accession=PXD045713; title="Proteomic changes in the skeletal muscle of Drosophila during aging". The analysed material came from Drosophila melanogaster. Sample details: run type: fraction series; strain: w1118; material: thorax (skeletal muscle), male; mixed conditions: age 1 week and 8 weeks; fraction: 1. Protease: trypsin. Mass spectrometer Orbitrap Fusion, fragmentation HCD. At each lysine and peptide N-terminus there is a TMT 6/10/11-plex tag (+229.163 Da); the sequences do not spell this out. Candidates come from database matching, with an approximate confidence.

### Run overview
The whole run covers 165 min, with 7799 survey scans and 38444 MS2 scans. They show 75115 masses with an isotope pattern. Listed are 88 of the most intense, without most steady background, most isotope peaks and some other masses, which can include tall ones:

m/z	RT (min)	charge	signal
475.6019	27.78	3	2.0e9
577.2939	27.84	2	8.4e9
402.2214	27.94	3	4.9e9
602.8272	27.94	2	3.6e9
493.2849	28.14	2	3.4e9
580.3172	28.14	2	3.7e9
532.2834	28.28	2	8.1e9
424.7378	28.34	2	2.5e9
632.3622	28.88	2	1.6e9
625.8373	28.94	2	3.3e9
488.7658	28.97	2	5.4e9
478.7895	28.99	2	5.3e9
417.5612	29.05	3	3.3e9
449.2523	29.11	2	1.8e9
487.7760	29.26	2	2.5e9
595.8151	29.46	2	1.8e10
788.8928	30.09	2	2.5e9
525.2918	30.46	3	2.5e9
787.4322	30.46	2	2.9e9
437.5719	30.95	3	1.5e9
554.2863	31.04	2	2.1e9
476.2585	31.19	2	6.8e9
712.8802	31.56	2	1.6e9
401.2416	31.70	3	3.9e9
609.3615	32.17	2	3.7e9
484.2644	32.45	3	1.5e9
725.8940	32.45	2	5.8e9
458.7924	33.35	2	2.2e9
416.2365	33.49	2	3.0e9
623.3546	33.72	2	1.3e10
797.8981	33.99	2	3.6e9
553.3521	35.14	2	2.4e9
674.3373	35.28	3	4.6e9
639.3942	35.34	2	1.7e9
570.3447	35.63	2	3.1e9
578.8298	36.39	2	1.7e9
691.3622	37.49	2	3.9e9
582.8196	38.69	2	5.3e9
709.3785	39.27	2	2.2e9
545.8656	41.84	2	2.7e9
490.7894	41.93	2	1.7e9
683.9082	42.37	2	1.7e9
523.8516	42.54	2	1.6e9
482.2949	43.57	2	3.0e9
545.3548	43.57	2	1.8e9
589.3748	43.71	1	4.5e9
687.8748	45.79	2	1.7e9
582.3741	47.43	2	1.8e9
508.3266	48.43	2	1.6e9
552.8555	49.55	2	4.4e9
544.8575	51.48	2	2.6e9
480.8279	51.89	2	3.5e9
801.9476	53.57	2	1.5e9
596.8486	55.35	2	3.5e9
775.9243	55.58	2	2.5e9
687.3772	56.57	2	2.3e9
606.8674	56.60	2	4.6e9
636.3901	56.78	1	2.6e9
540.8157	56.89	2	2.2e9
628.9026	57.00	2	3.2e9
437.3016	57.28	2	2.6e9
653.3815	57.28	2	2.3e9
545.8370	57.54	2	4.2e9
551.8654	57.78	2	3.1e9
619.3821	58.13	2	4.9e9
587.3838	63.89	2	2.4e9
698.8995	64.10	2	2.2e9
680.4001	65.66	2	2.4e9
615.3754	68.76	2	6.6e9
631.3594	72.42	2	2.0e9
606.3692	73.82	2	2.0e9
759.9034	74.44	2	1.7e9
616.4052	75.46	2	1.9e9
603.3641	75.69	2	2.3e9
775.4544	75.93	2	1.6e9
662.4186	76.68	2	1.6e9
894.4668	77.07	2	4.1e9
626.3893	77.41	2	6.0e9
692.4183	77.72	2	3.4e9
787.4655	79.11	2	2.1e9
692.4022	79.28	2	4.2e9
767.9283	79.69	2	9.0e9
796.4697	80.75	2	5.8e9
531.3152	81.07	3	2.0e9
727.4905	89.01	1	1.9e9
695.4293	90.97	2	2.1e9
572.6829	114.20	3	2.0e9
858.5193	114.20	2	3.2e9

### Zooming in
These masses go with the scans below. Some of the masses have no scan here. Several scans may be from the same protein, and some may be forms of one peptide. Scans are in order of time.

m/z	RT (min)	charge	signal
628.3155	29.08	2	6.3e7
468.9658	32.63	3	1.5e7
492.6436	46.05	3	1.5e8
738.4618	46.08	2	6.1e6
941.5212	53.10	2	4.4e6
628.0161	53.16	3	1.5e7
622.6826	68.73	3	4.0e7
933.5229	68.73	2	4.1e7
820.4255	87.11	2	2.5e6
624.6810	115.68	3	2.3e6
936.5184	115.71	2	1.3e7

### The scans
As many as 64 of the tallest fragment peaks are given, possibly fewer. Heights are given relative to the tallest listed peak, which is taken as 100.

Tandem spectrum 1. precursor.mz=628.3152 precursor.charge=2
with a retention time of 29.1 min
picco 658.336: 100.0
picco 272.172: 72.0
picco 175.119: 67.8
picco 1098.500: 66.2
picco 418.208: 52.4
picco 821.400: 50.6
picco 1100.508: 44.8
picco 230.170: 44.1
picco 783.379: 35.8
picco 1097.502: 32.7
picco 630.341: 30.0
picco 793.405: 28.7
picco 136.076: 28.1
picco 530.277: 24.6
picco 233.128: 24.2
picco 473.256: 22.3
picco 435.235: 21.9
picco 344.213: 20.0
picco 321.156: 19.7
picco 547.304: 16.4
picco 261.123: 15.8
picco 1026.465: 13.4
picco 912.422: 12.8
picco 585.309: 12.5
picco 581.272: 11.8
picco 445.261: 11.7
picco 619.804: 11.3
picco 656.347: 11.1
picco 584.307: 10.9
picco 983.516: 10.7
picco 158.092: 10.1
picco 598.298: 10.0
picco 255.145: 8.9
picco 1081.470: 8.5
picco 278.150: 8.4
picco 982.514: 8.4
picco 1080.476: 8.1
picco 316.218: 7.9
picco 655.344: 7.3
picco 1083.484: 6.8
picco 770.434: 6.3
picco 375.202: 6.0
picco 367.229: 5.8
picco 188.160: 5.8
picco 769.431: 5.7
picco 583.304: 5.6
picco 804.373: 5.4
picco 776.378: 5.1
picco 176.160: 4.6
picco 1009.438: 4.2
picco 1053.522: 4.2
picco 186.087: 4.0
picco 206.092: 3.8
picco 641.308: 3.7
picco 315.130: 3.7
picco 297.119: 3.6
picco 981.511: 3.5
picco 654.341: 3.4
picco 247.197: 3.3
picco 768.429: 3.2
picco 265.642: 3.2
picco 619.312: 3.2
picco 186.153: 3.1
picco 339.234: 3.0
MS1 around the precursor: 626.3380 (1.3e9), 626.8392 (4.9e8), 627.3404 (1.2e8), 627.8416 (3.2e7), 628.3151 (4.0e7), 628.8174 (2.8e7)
Peak assignments:
  136.076 immonium Y
  158.092 y1-NH3
  175.119 y1
  186.087 GQ internal
  230.170 tag ion
  233.128 YP-CO internal
  261.123 YP internal
  297.119 EGQ-H2O internal
  315.130 EGQ internal
  316.218 a1
  321.156 y2-NH3
  344.213 b1
  418.208 y3-NH3
  435.235 y3
  445.261 a2
  473.256 b2
  530.277 b3
  581.272 y4-NH3
  598.298 y4
  619.312 parent-H2O++
  619.804 parent-NH3++
  630.341 a4
  641.308 b4-NH3
  658.336 b4
  783.379 y6
  793.405 a5
  804.373 b5-NH3
  821.400 b5
  912.422 y7
Putative IDs:
* NEGQYPYR 99%

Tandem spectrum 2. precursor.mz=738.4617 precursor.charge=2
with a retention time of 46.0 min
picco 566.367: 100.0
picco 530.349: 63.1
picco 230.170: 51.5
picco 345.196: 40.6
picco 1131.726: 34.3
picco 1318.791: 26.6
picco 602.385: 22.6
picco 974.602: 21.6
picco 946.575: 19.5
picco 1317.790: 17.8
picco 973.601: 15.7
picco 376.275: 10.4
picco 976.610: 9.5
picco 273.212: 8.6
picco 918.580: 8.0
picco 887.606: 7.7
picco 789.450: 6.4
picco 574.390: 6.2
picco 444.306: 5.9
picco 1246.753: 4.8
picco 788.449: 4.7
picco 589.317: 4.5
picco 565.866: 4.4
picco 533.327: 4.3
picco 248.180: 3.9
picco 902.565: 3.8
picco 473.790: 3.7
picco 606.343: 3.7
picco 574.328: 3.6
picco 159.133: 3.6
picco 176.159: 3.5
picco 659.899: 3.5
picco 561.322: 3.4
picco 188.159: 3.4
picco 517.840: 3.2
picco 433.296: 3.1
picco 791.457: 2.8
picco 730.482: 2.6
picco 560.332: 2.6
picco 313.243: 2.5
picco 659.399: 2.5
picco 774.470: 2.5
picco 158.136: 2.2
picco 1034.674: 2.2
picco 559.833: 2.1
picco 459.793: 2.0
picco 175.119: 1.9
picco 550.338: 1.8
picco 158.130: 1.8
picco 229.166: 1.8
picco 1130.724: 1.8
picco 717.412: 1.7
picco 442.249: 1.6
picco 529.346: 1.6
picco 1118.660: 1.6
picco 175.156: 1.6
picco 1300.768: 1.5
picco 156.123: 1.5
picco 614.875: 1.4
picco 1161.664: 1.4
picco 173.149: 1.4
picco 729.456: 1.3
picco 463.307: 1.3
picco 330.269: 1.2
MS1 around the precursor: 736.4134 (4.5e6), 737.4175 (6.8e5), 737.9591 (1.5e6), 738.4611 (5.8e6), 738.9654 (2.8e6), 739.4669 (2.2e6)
Peak assignments:
  230.170 tag ion
  345.196 b1
  376.275 y1
  433.296 y2
  442.249 b2
  444.306 y4++
  473.790 b4++
  517.840 y5++
  530.349 y3
  561.322 a3
  566.367 y6++
  589.317 b3
  602.385 PFK internal
  729.456 parent-H2O++
  887.606 y4
  918.580 a4
  946.575 b4
  1034.674 y5
  1131.726 y6
Putative IDs:
* DPFKPGK 99%

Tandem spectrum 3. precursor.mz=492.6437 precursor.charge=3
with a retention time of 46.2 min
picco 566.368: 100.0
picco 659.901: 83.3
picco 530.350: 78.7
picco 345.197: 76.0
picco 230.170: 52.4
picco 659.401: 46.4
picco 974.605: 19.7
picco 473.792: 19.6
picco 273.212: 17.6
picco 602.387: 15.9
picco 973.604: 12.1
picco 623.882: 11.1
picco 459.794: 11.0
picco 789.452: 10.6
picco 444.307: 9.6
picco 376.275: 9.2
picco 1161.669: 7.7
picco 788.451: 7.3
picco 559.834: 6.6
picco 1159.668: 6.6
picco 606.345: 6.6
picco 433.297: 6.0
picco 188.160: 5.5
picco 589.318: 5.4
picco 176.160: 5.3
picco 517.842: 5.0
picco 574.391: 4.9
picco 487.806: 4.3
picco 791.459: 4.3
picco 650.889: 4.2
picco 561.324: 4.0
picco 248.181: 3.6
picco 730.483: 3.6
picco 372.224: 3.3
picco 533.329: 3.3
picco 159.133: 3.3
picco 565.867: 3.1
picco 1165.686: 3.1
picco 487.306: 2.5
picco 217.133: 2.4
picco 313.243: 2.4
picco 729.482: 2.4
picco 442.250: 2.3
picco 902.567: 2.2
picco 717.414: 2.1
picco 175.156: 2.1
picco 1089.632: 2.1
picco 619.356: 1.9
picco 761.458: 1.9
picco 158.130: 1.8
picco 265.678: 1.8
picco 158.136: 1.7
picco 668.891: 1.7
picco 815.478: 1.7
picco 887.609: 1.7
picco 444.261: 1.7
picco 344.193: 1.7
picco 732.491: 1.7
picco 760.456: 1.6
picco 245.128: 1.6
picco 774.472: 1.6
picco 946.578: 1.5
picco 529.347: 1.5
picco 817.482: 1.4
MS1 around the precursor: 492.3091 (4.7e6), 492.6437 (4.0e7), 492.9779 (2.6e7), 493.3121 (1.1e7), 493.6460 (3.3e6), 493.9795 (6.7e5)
Same neutral mass as scan 2, at another charge and at about the same time. Shared peaks include that scan's b4++, y1, y2, y3, y4, y4++, y5++ and y6++.
Peak assignments:
  217.133 PF-CO internal
  230.170 tag ion
  245.128 PF internal
  265.678 y3++
  345.197 b1
  376.275 y1
  433.297 y2
  442.250 b2
  444.307 y4++
  473.792 b4++
  517.842 y5++
  530.350 y3
  561.324 a3
  566.368 y6++
  589.318 b3
  602.387 PFK internal
  887.609 y4
  946.578 b4
Putative IDs:
* DPFKPGK 99%

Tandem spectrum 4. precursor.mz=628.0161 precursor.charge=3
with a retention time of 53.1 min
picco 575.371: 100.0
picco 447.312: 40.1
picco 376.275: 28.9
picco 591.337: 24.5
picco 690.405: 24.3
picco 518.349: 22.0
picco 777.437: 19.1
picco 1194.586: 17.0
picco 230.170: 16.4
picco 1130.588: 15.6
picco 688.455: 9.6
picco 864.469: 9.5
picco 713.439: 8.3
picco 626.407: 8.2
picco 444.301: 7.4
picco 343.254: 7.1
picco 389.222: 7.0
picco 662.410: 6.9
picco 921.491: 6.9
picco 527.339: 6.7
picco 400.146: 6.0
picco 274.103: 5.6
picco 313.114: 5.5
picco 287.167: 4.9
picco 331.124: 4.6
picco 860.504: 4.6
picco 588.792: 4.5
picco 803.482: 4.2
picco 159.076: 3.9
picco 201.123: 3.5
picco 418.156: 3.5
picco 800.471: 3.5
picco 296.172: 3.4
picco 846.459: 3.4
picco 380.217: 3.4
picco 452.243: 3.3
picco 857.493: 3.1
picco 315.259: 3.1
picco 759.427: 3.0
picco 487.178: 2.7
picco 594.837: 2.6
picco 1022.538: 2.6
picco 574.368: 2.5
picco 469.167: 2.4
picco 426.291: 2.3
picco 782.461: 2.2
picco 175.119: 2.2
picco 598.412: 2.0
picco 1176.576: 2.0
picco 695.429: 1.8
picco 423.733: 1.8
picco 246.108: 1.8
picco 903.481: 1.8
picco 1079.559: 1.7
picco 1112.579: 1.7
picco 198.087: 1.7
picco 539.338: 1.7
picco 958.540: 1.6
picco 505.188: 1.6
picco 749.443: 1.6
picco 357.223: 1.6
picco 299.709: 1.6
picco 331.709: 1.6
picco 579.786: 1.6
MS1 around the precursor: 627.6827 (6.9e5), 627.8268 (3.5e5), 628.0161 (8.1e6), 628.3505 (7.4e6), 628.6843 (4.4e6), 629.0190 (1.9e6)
Peak assignments:
  159.076 GT internal
  230.170 tag ion
  246.108 SGT internal
  274.103 TGD internal
  315.259 a1
  331.124 GTGD internal
  343.254 b1
  376.275 y1
  426.291 b2-H2O
  444.301 b2
  447.312 y2
  518.349 y3
  527.339 b3-CH4SO
  575.371 y4
  591.337 b3
  626.407 b4-CH4SO
  662.410 a4
  688.455 y5
  690.405 b4
  713.439 b5-CH4SO
  749.443 a5
  759.427 b5-H2O
  777.437 b5
  800.471 b6-CH4SO
  803.482 y6
  846.459 b6-H2O
  857.493 b7-CH4SO
  860.504 y7
  864.469 b6
  903.481 b7-H2O
  921.491 b7
  958.540 b8-CH4SO
  1022.538 b8
  1079.559 b9
  1130.588 b10-CH4SO
  1176.576 b10-H2O
  1194.586 b10
Putative IDs:
* ITM(ox)VSSGTGDIGAAK 99%

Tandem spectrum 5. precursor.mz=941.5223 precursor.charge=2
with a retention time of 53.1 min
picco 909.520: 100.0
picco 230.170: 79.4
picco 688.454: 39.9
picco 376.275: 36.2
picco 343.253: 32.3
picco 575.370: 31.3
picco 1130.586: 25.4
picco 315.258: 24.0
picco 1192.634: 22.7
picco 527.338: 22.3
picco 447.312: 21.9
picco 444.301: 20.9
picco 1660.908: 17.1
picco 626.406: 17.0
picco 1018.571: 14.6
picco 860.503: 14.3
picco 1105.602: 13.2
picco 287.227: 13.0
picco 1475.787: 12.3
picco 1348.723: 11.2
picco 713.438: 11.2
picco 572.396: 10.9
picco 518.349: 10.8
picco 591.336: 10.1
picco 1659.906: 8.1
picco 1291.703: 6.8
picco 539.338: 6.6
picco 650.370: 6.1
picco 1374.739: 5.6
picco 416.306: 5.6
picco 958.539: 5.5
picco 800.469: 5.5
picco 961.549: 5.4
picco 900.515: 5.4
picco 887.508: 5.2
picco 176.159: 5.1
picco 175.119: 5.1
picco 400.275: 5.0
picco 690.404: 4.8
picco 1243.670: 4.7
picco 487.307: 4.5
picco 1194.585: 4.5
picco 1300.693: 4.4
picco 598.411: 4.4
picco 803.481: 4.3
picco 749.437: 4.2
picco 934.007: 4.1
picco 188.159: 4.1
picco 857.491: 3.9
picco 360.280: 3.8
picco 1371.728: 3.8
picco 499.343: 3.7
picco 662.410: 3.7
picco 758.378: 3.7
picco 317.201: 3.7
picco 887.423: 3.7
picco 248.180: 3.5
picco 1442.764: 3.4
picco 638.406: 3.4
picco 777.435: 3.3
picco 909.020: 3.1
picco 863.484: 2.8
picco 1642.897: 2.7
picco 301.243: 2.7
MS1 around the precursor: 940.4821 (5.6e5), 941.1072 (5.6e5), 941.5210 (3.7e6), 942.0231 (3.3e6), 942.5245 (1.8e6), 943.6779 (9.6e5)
Same neutral mass as scan 4, in a different charge state and at about the same time. The peaks in common include that scan's b10, y1, y2, y3, y4, y5, y6 and y7.
Peak assignments:
  230.170 tag ion
  315.258 a1
  343.253 b1
  376.275 y1
  416.306 a2
  444.301 b2
  447.312 y2
  518.349 y3
  527.338 b3-CH4SO
  575.370 y4
  591.336 b3
  626.406 b4-CH4SO
  662.410 a4
  688.454 y5
  690.404 b4
  713.438 b5-CH4SO
  749.437 a5
  777.435 b5
  800.469 b6-CH4SO
  803.481 y6
  857.491 b7-CH4SO
  860.503 y7
  909.520 parent-CH4SO++
  958.539 b8-CH4SO
  961.549 y8
  1018.571 y9
  1105.602 y10
  1130.586 b10-CH4SO
  1192.634 y11
  1194.585 b10
  1243.670 b11-CH4SO
  1291.703 y12
  1300.693 b12-CH4SO
  1371.728 b13-CH4SO
  1374.739 y13-CH4SO
  1442.764 b14-CH4SO
  1475.787 y14-CH4SO
Putative IDs:
* ITM(ox)VSSGTGDIGAAK 99%

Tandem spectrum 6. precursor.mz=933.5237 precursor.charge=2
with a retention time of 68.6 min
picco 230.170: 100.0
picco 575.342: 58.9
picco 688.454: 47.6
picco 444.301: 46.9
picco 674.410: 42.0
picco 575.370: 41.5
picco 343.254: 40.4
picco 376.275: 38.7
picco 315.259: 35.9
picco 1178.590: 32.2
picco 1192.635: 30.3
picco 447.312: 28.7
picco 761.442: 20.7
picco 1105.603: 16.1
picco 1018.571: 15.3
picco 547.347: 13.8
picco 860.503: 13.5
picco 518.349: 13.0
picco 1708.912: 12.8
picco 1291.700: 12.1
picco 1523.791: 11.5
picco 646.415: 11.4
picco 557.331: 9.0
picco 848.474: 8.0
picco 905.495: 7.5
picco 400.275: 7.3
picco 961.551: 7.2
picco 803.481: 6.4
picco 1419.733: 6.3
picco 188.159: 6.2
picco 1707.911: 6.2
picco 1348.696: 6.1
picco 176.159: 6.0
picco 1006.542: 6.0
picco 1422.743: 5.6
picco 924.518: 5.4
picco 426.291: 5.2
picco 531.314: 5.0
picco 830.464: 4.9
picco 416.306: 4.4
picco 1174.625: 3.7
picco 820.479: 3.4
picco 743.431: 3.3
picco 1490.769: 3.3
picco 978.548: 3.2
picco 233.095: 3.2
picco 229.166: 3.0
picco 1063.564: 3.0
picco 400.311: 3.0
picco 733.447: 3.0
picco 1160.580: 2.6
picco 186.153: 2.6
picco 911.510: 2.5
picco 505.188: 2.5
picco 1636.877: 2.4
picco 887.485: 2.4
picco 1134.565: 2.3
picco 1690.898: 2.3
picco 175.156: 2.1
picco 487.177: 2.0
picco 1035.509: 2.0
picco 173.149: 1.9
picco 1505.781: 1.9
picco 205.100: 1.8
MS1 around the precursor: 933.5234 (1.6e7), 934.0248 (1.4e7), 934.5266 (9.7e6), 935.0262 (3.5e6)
Against scan 4, this peptide measures about 15.99 Da lighter. Recurring here: that scan's b2, y1, y2, y3, y4, y5, y6 and y7. Moved by the same mass: scan 4's b3 to 575.342, b4 to 674.410, b5 to 761.442, b6 to 848.474, b7 to 905.495.
Peak assignments:
  205.100 TM-CO internal
  230.170 tag ion
  233.095 TM internal
  315.259 a1
  343.254 b1
  376.275 y1
  416.306 a2
  426.291 b2-H2O
  444.301 b2
  447.312 y2
  518.349 y3
  547.347 a3
  557.331 b3-H2O
  575.342 b3
  575.370 y4
  646.415 a4
  674.410 b4
  688.454 y5
  733.447 a5
  743.431 b5-H2O
  761.442 b5
  803.481 y6
  820.479 a6
  830.464 b6-H2O
  848.474 b6
  860.503 y7
  887.485 b7-H2O
  905.495 b7
  924.518 parent-H2O++
  961.551 y8
  978.548 a8
  1006.542 b8
  1018.571 y9
  1063.564 b9
  1105.603 y10
  1160.580 b10-H2O
  1174.625 y11-H2O
  1178.590 b10
  1192.635 y11
  1348.696 b12
  1419.733 b13
  1422.743 y13
  1490.769 b14
  1505.781 y14-H2O
  1523.791 y14
Putative IDs:
* ITMVSSGTGDIGAAK 99%

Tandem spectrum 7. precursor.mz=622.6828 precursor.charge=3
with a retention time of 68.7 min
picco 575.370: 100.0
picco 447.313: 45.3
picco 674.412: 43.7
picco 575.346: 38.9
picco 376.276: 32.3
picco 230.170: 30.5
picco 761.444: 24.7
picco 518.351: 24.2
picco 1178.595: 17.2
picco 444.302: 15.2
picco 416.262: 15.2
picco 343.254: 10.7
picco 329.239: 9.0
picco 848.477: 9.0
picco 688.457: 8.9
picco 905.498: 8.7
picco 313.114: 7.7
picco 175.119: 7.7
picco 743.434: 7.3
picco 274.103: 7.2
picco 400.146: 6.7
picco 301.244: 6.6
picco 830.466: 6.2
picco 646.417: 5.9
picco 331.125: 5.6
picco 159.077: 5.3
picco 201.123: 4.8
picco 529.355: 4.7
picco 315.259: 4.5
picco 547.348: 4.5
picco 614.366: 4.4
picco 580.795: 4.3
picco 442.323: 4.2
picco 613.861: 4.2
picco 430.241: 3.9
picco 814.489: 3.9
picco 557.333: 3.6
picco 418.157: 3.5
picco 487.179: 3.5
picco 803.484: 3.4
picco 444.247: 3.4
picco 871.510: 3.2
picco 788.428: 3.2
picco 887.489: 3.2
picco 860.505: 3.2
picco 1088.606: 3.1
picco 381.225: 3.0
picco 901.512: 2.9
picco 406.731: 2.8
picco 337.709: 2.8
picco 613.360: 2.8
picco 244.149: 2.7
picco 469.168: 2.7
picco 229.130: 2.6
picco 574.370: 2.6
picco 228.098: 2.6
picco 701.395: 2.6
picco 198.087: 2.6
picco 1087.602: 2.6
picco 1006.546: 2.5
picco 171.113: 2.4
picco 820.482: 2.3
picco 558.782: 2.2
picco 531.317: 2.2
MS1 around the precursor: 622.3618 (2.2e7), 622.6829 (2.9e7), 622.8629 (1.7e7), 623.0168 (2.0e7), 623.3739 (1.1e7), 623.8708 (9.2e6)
The same neutral mass as scan 6, at another charge and at about the same time. Shared peaks include that scan's b10, y1, y2, y3, y4, y5, y6 and y7.
Peak assignments:
  159.077 GT internal
  171.113 IG internal
  230.170 tag ion
  274.103 TGD internal
  315.259 a1
  331.125 GTGD internal
  343.254 b1
  376.276 y1
  444.302 b2
  447.313 y2
  518.351 y3
  547.348 a3
  557.333 b3-H2O
  575.346 b3
  575.370 y4
  646.417 a4
  674.412 b4
  688.457 y5
  743.434 b5-H2O
  761.444 b5
  803.484 y6
  820.482 a6
  830.466 b6-H2O
  848.477 b6
  860.505 y7
  887.489 b7-H2O
  905.498 b7
  1006.546 b8
  1087.602 y10-H2O
  1088.606 y10-H2O 13C
  1178.595 b10
Putative IDs:
* ITMVSSGTGDIGAAK 99%

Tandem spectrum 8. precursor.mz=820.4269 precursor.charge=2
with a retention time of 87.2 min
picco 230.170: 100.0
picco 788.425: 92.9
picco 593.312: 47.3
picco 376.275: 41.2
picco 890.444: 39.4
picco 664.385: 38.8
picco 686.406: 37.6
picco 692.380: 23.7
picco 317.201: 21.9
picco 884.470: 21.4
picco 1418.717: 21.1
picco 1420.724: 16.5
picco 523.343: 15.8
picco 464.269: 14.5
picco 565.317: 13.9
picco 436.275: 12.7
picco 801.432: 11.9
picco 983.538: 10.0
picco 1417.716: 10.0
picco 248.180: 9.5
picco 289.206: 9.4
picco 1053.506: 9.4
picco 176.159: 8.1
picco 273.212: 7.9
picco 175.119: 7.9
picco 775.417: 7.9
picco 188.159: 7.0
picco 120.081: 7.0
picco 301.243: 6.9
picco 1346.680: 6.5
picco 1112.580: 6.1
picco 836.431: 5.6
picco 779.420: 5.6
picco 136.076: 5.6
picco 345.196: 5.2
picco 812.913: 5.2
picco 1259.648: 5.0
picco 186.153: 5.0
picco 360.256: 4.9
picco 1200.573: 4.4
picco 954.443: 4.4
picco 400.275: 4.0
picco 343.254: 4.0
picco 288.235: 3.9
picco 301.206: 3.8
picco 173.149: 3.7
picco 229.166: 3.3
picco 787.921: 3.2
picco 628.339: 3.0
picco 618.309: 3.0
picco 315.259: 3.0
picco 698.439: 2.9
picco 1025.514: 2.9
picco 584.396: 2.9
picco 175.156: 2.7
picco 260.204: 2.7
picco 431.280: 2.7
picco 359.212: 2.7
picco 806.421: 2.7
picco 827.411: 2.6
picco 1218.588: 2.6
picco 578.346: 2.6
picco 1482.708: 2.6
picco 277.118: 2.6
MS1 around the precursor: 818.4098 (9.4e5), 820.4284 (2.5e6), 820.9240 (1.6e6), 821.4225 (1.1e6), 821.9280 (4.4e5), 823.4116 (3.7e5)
Peak assignments:
  120.081 immonium F
  136.076 immonium Y
  230.170 tag ion
  289.206 a1
  317.201 b1
  376.275 y1
  436.275 a2
  464.269 b2
  523.343 y2
  565.317 a3
  593.312 b3
  664.385 a4
  686.406 y3
  692.380 b4
  775.417 b5-CH4SO
  788.425 parent-CH4SO++
  801.432 y4
  884.470 y5-CH4SO
  890.444 b6-CH4SO
  954.443 b6
  983.538 y6-CH4SO
  1053.506 b7-CH4SO
  1112.580 y7-CH4SO
  1200.573 b8-CH4SO
  1259.648 y8-CH4SO
Putative IDs:
* SFEVM(ox)DYFK 99%

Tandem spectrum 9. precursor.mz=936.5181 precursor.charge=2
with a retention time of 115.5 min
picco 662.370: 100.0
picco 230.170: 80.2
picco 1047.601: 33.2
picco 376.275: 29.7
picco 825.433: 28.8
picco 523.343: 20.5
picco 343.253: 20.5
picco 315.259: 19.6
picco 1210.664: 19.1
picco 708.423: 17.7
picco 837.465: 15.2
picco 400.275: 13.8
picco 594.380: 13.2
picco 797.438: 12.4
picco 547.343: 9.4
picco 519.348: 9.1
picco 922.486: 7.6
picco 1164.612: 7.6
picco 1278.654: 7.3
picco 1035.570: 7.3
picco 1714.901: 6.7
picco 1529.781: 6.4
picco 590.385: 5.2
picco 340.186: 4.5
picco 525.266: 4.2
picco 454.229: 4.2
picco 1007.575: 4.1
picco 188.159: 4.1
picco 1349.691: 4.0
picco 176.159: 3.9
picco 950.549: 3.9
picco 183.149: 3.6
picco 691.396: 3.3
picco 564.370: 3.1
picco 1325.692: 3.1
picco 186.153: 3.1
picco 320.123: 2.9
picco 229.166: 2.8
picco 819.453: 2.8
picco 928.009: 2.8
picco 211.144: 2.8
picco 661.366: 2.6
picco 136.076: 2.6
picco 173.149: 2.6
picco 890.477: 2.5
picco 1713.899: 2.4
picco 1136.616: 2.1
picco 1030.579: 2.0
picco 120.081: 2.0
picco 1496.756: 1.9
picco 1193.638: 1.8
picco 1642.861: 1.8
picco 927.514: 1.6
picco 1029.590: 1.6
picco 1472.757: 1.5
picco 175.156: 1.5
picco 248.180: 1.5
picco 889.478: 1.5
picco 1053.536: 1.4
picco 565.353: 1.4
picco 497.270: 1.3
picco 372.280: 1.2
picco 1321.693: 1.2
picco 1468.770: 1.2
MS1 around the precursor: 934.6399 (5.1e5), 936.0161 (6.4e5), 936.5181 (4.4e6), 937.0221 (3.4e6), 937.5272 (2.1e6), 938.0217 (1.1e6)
Peak assignments:
  120.081 immonium F
  136.076 immonium Y
  183.149 PI-CO internal
  211.144 PI internal
  230.170 tag ion
  315.259 a1
  320.123 GFD internal
  340.186 PIE internal
  343.253 b1
  372.280 a2
  376.275 y1
  400.275 b2
  454.229 PIEN internal
  519.348 a3
  523.343 y2
  525.266 PIENA internal
  547.343 b3
  594.380 y3
  662.370 b4
  691.396 y4-NH3
  708.423 y4
  797.438 a5
  819.453 y5-H2O
  825.433 b5
  837.465 y5
  922.486 b6
  927.514 parent-H2O++
  928.009 parent-NH3++
  950.549 y6
  1007.575 a7
  1029.590 y7-H2O
  1030.579 y7-NH3
  1035.570 b7
  1047.601 y7
  1136.616 a8
  1164.612 b8
  1193.638 y8-NH3
  1210.664 y8
  1278.654 b9
  1321.693 a10
  1325.692 y9
  1349.691 b10
  1468.770 a11
  1472.757 y10
  1496.756 b11
  1529.781 y11
Putative IDs:
* IGFDYPIENAFK 99%

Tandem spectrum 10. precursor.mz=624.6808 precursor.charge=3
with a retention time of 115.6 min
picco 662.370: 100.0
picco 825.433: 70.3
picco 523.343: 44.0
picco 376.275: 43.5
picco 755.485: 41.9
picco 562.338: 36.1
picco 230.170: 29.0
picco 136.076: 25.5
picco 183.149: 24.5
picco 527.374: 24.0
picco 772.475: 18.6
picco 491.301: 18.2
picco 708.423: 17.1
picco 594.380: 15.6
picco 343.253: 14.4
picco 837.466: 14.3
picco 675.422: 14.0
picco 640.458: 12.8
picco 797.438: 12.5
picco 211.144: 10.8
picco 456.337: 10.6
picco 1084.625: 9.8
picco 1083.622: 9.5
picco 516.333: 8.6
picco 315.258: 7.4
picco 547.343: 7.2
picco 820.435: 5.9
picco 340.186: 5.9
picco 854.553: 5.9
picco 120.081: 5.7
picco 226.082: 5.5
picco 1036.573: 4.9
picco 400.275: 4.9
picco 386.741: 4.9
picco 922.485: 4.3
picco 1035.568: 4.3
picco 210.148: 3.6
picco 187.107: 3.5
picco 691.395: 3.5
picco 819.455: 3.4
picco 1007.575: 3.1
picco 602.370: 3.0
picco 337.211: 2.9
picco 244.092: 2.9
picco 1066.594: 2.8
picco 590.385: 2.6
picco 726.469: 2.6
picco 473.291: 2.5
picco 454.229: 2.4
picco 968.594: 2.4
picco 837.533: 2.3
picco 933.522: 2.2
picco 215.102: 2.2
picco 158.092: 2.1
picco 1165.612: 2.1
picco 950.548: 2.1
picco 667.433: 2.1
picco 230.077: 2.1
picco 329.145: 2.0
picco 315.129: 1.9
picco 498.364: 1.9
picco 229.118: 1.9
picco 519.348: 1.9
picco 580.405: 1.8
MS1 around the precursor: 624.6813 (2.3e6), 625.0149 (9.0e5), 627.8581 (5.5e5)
The same neutral mass as scan 9, in a different charge state and at about the same time. Recurring here: scan 9's b6, b7, y1, y2, y3, y4, y5 and y6.
Peak assignments:
  120.081 immonium F
  136.076 immonium Y
  183.149 PI-CO internal
  211.144 PI internal
  226.082 EN-H2O internal
  230.170 tag ion
  244.092 EN internal
  315.129 ENA internal
  315.258 a1
  340.186 PIE internal
  343.253 b1
  376.275 y1
  400.275 b2
  454.229 PIEN internal
  519.348 a3
  523.343 y2
  547.343 b3
  594.380 y3
  662.370 b4
  691.395 y4-NH3
  708.423 y4
  797.438 a5
  819.455 y5-H2O
  820.435 y5-NH3
  825.433 b5
  837.466 y5
  922.485 b6
  933.522 y6-NH3
  950.548 y6
  1007.575 a7
  1035.568 b7
  1036.573 b7 13C
Putative IDs:
* IGFDYPIENAFK 99%

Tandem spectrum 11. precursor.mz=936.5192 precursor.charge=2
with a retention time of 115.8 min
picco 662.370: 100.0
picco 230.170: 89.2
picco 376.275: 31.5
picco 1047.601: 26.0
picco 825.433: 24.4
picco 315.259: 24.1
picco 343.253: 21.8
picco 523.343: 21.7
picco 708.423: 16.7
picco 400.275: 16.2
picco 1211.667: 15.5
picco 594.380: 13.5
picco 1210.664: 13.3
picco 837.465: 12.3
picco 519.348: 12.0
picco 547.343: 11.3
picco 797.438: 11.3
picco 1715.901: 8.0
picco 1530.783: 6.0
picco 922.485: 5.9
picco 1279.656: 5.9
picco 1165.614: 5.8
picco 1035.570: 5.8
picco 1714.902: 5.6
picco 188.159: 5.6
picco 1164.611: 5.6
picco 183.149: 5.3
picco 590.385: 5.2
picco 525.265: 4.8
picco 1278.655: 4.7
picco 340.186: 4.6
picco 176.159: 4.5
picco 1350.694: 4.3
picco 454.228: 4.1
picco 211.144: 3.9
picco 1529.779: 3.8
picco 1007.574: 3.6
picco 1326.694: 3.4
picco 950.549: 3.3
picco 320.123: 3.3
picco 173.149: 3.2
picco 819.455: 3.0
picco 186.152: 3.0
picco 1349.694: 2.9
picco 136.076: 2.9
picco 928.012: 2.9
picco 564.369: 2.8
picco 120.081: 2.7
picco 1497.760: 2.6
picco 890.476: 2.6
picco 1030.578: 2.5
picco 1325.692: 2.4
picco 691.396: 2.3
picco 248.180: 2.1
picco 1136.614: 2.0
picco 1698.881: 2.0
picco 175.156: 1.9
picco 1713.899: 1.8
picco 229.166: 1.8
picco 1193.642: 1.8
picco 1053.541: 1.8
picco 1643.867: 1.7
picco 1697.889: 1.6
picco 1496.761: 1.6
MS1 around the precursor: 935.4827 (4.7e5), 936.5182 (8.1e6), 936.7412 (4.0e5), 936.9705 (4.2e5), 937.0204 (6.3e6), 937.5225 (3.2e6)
Same precursor as scan 9 and at about the same time. Shared peaks include that scan's y3, y4, y5, y6, y7, y8, y9 and y11.
Peak assignments:
  120.081 immonium F
  136.076 immonium Y
  183.149 PI-CO internal
  211.144 PI internal
  230.170 tag ion
  315.259 a1
  320.123 GFD internal
  340.186 PIE internal
  343.253 b1
  376.275 y1
  400.275 b2
  454.228 PIEN internal
  519.348 a3
  523.343 y2
  525.265 PIENA internal
  547.343 b3
  594.380 y3
  662.370 b4
  691.396 y4-NH3
  708.423 y4
  797.438 a5
  819.455 y5-H2O
  825.433 b5
  837.465 y5
  922.485 b6
  928.012 parent-NH3++
  950.549 y6
  1007.574 a7
  1030.578 y7-NH3
  1035.570 b7
  1047.601 y7
  1136.614 a8
  1164.611 b8
  1165.614 b8 13C
  1193.642 y8-NH3
  1210.664 y8
  1211.667 y8 13C
  1278.655 b9
  1279.656 b9 13C
  1325.692 y9
  1326.694 y9 13C
  1349.694 b10
  1350.694 b10 13C
  1496.761 b11
  1497.760 b11 13C
  1529.779 y11
  1530.783 y11 13C
Putative IDs:
* IGFDYPIENAFK 99%

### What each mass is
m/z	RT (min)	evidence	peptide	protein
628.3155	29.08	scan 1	NEGQYPYR	Cyp12e1
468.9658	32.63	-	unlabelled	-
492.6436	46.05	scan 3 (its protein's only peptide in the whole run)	DPFKPGK	Gs1 (rests on one peptide)
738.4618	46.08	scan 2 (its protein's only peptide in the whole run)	DPFKPGK	Gs1 (rests on one peptide)
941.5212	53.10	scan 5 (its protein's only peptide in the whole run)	ITM(ox)VSSGTGDIGAAK	Flo1 (rests on one peptide)
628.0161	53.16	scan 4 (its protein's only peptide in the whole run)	ITM(ox)VSSGTGDIGAAK	Flo1 (rests on one peptide)
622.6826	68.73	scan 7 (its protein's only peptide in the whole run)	ITMVSSGTGDIGAAK	Flo1 (rests on one peptide)
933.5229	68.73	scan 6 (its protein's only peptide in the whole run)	ITMVSSGTGDIGAAK	Flo1 (rests on one peptide)
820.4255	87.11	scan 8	SFEVM(ox)DYFK	Cyp12e1
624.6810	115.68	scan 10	IGFDYPIENAFK	Cyp12e1
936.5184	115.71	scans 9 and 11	IGFDYPIENAFK	Cyp12e1

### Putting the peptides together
- Scans 1, 8, 9, 10 and 11: 3 peptides of Probable cytochrome P450 12e1, mitochondrial (Cyp12e1, Q9VGZ0). These scans cover residues 104-111, 113-121 and 491-502 of its 522 residues.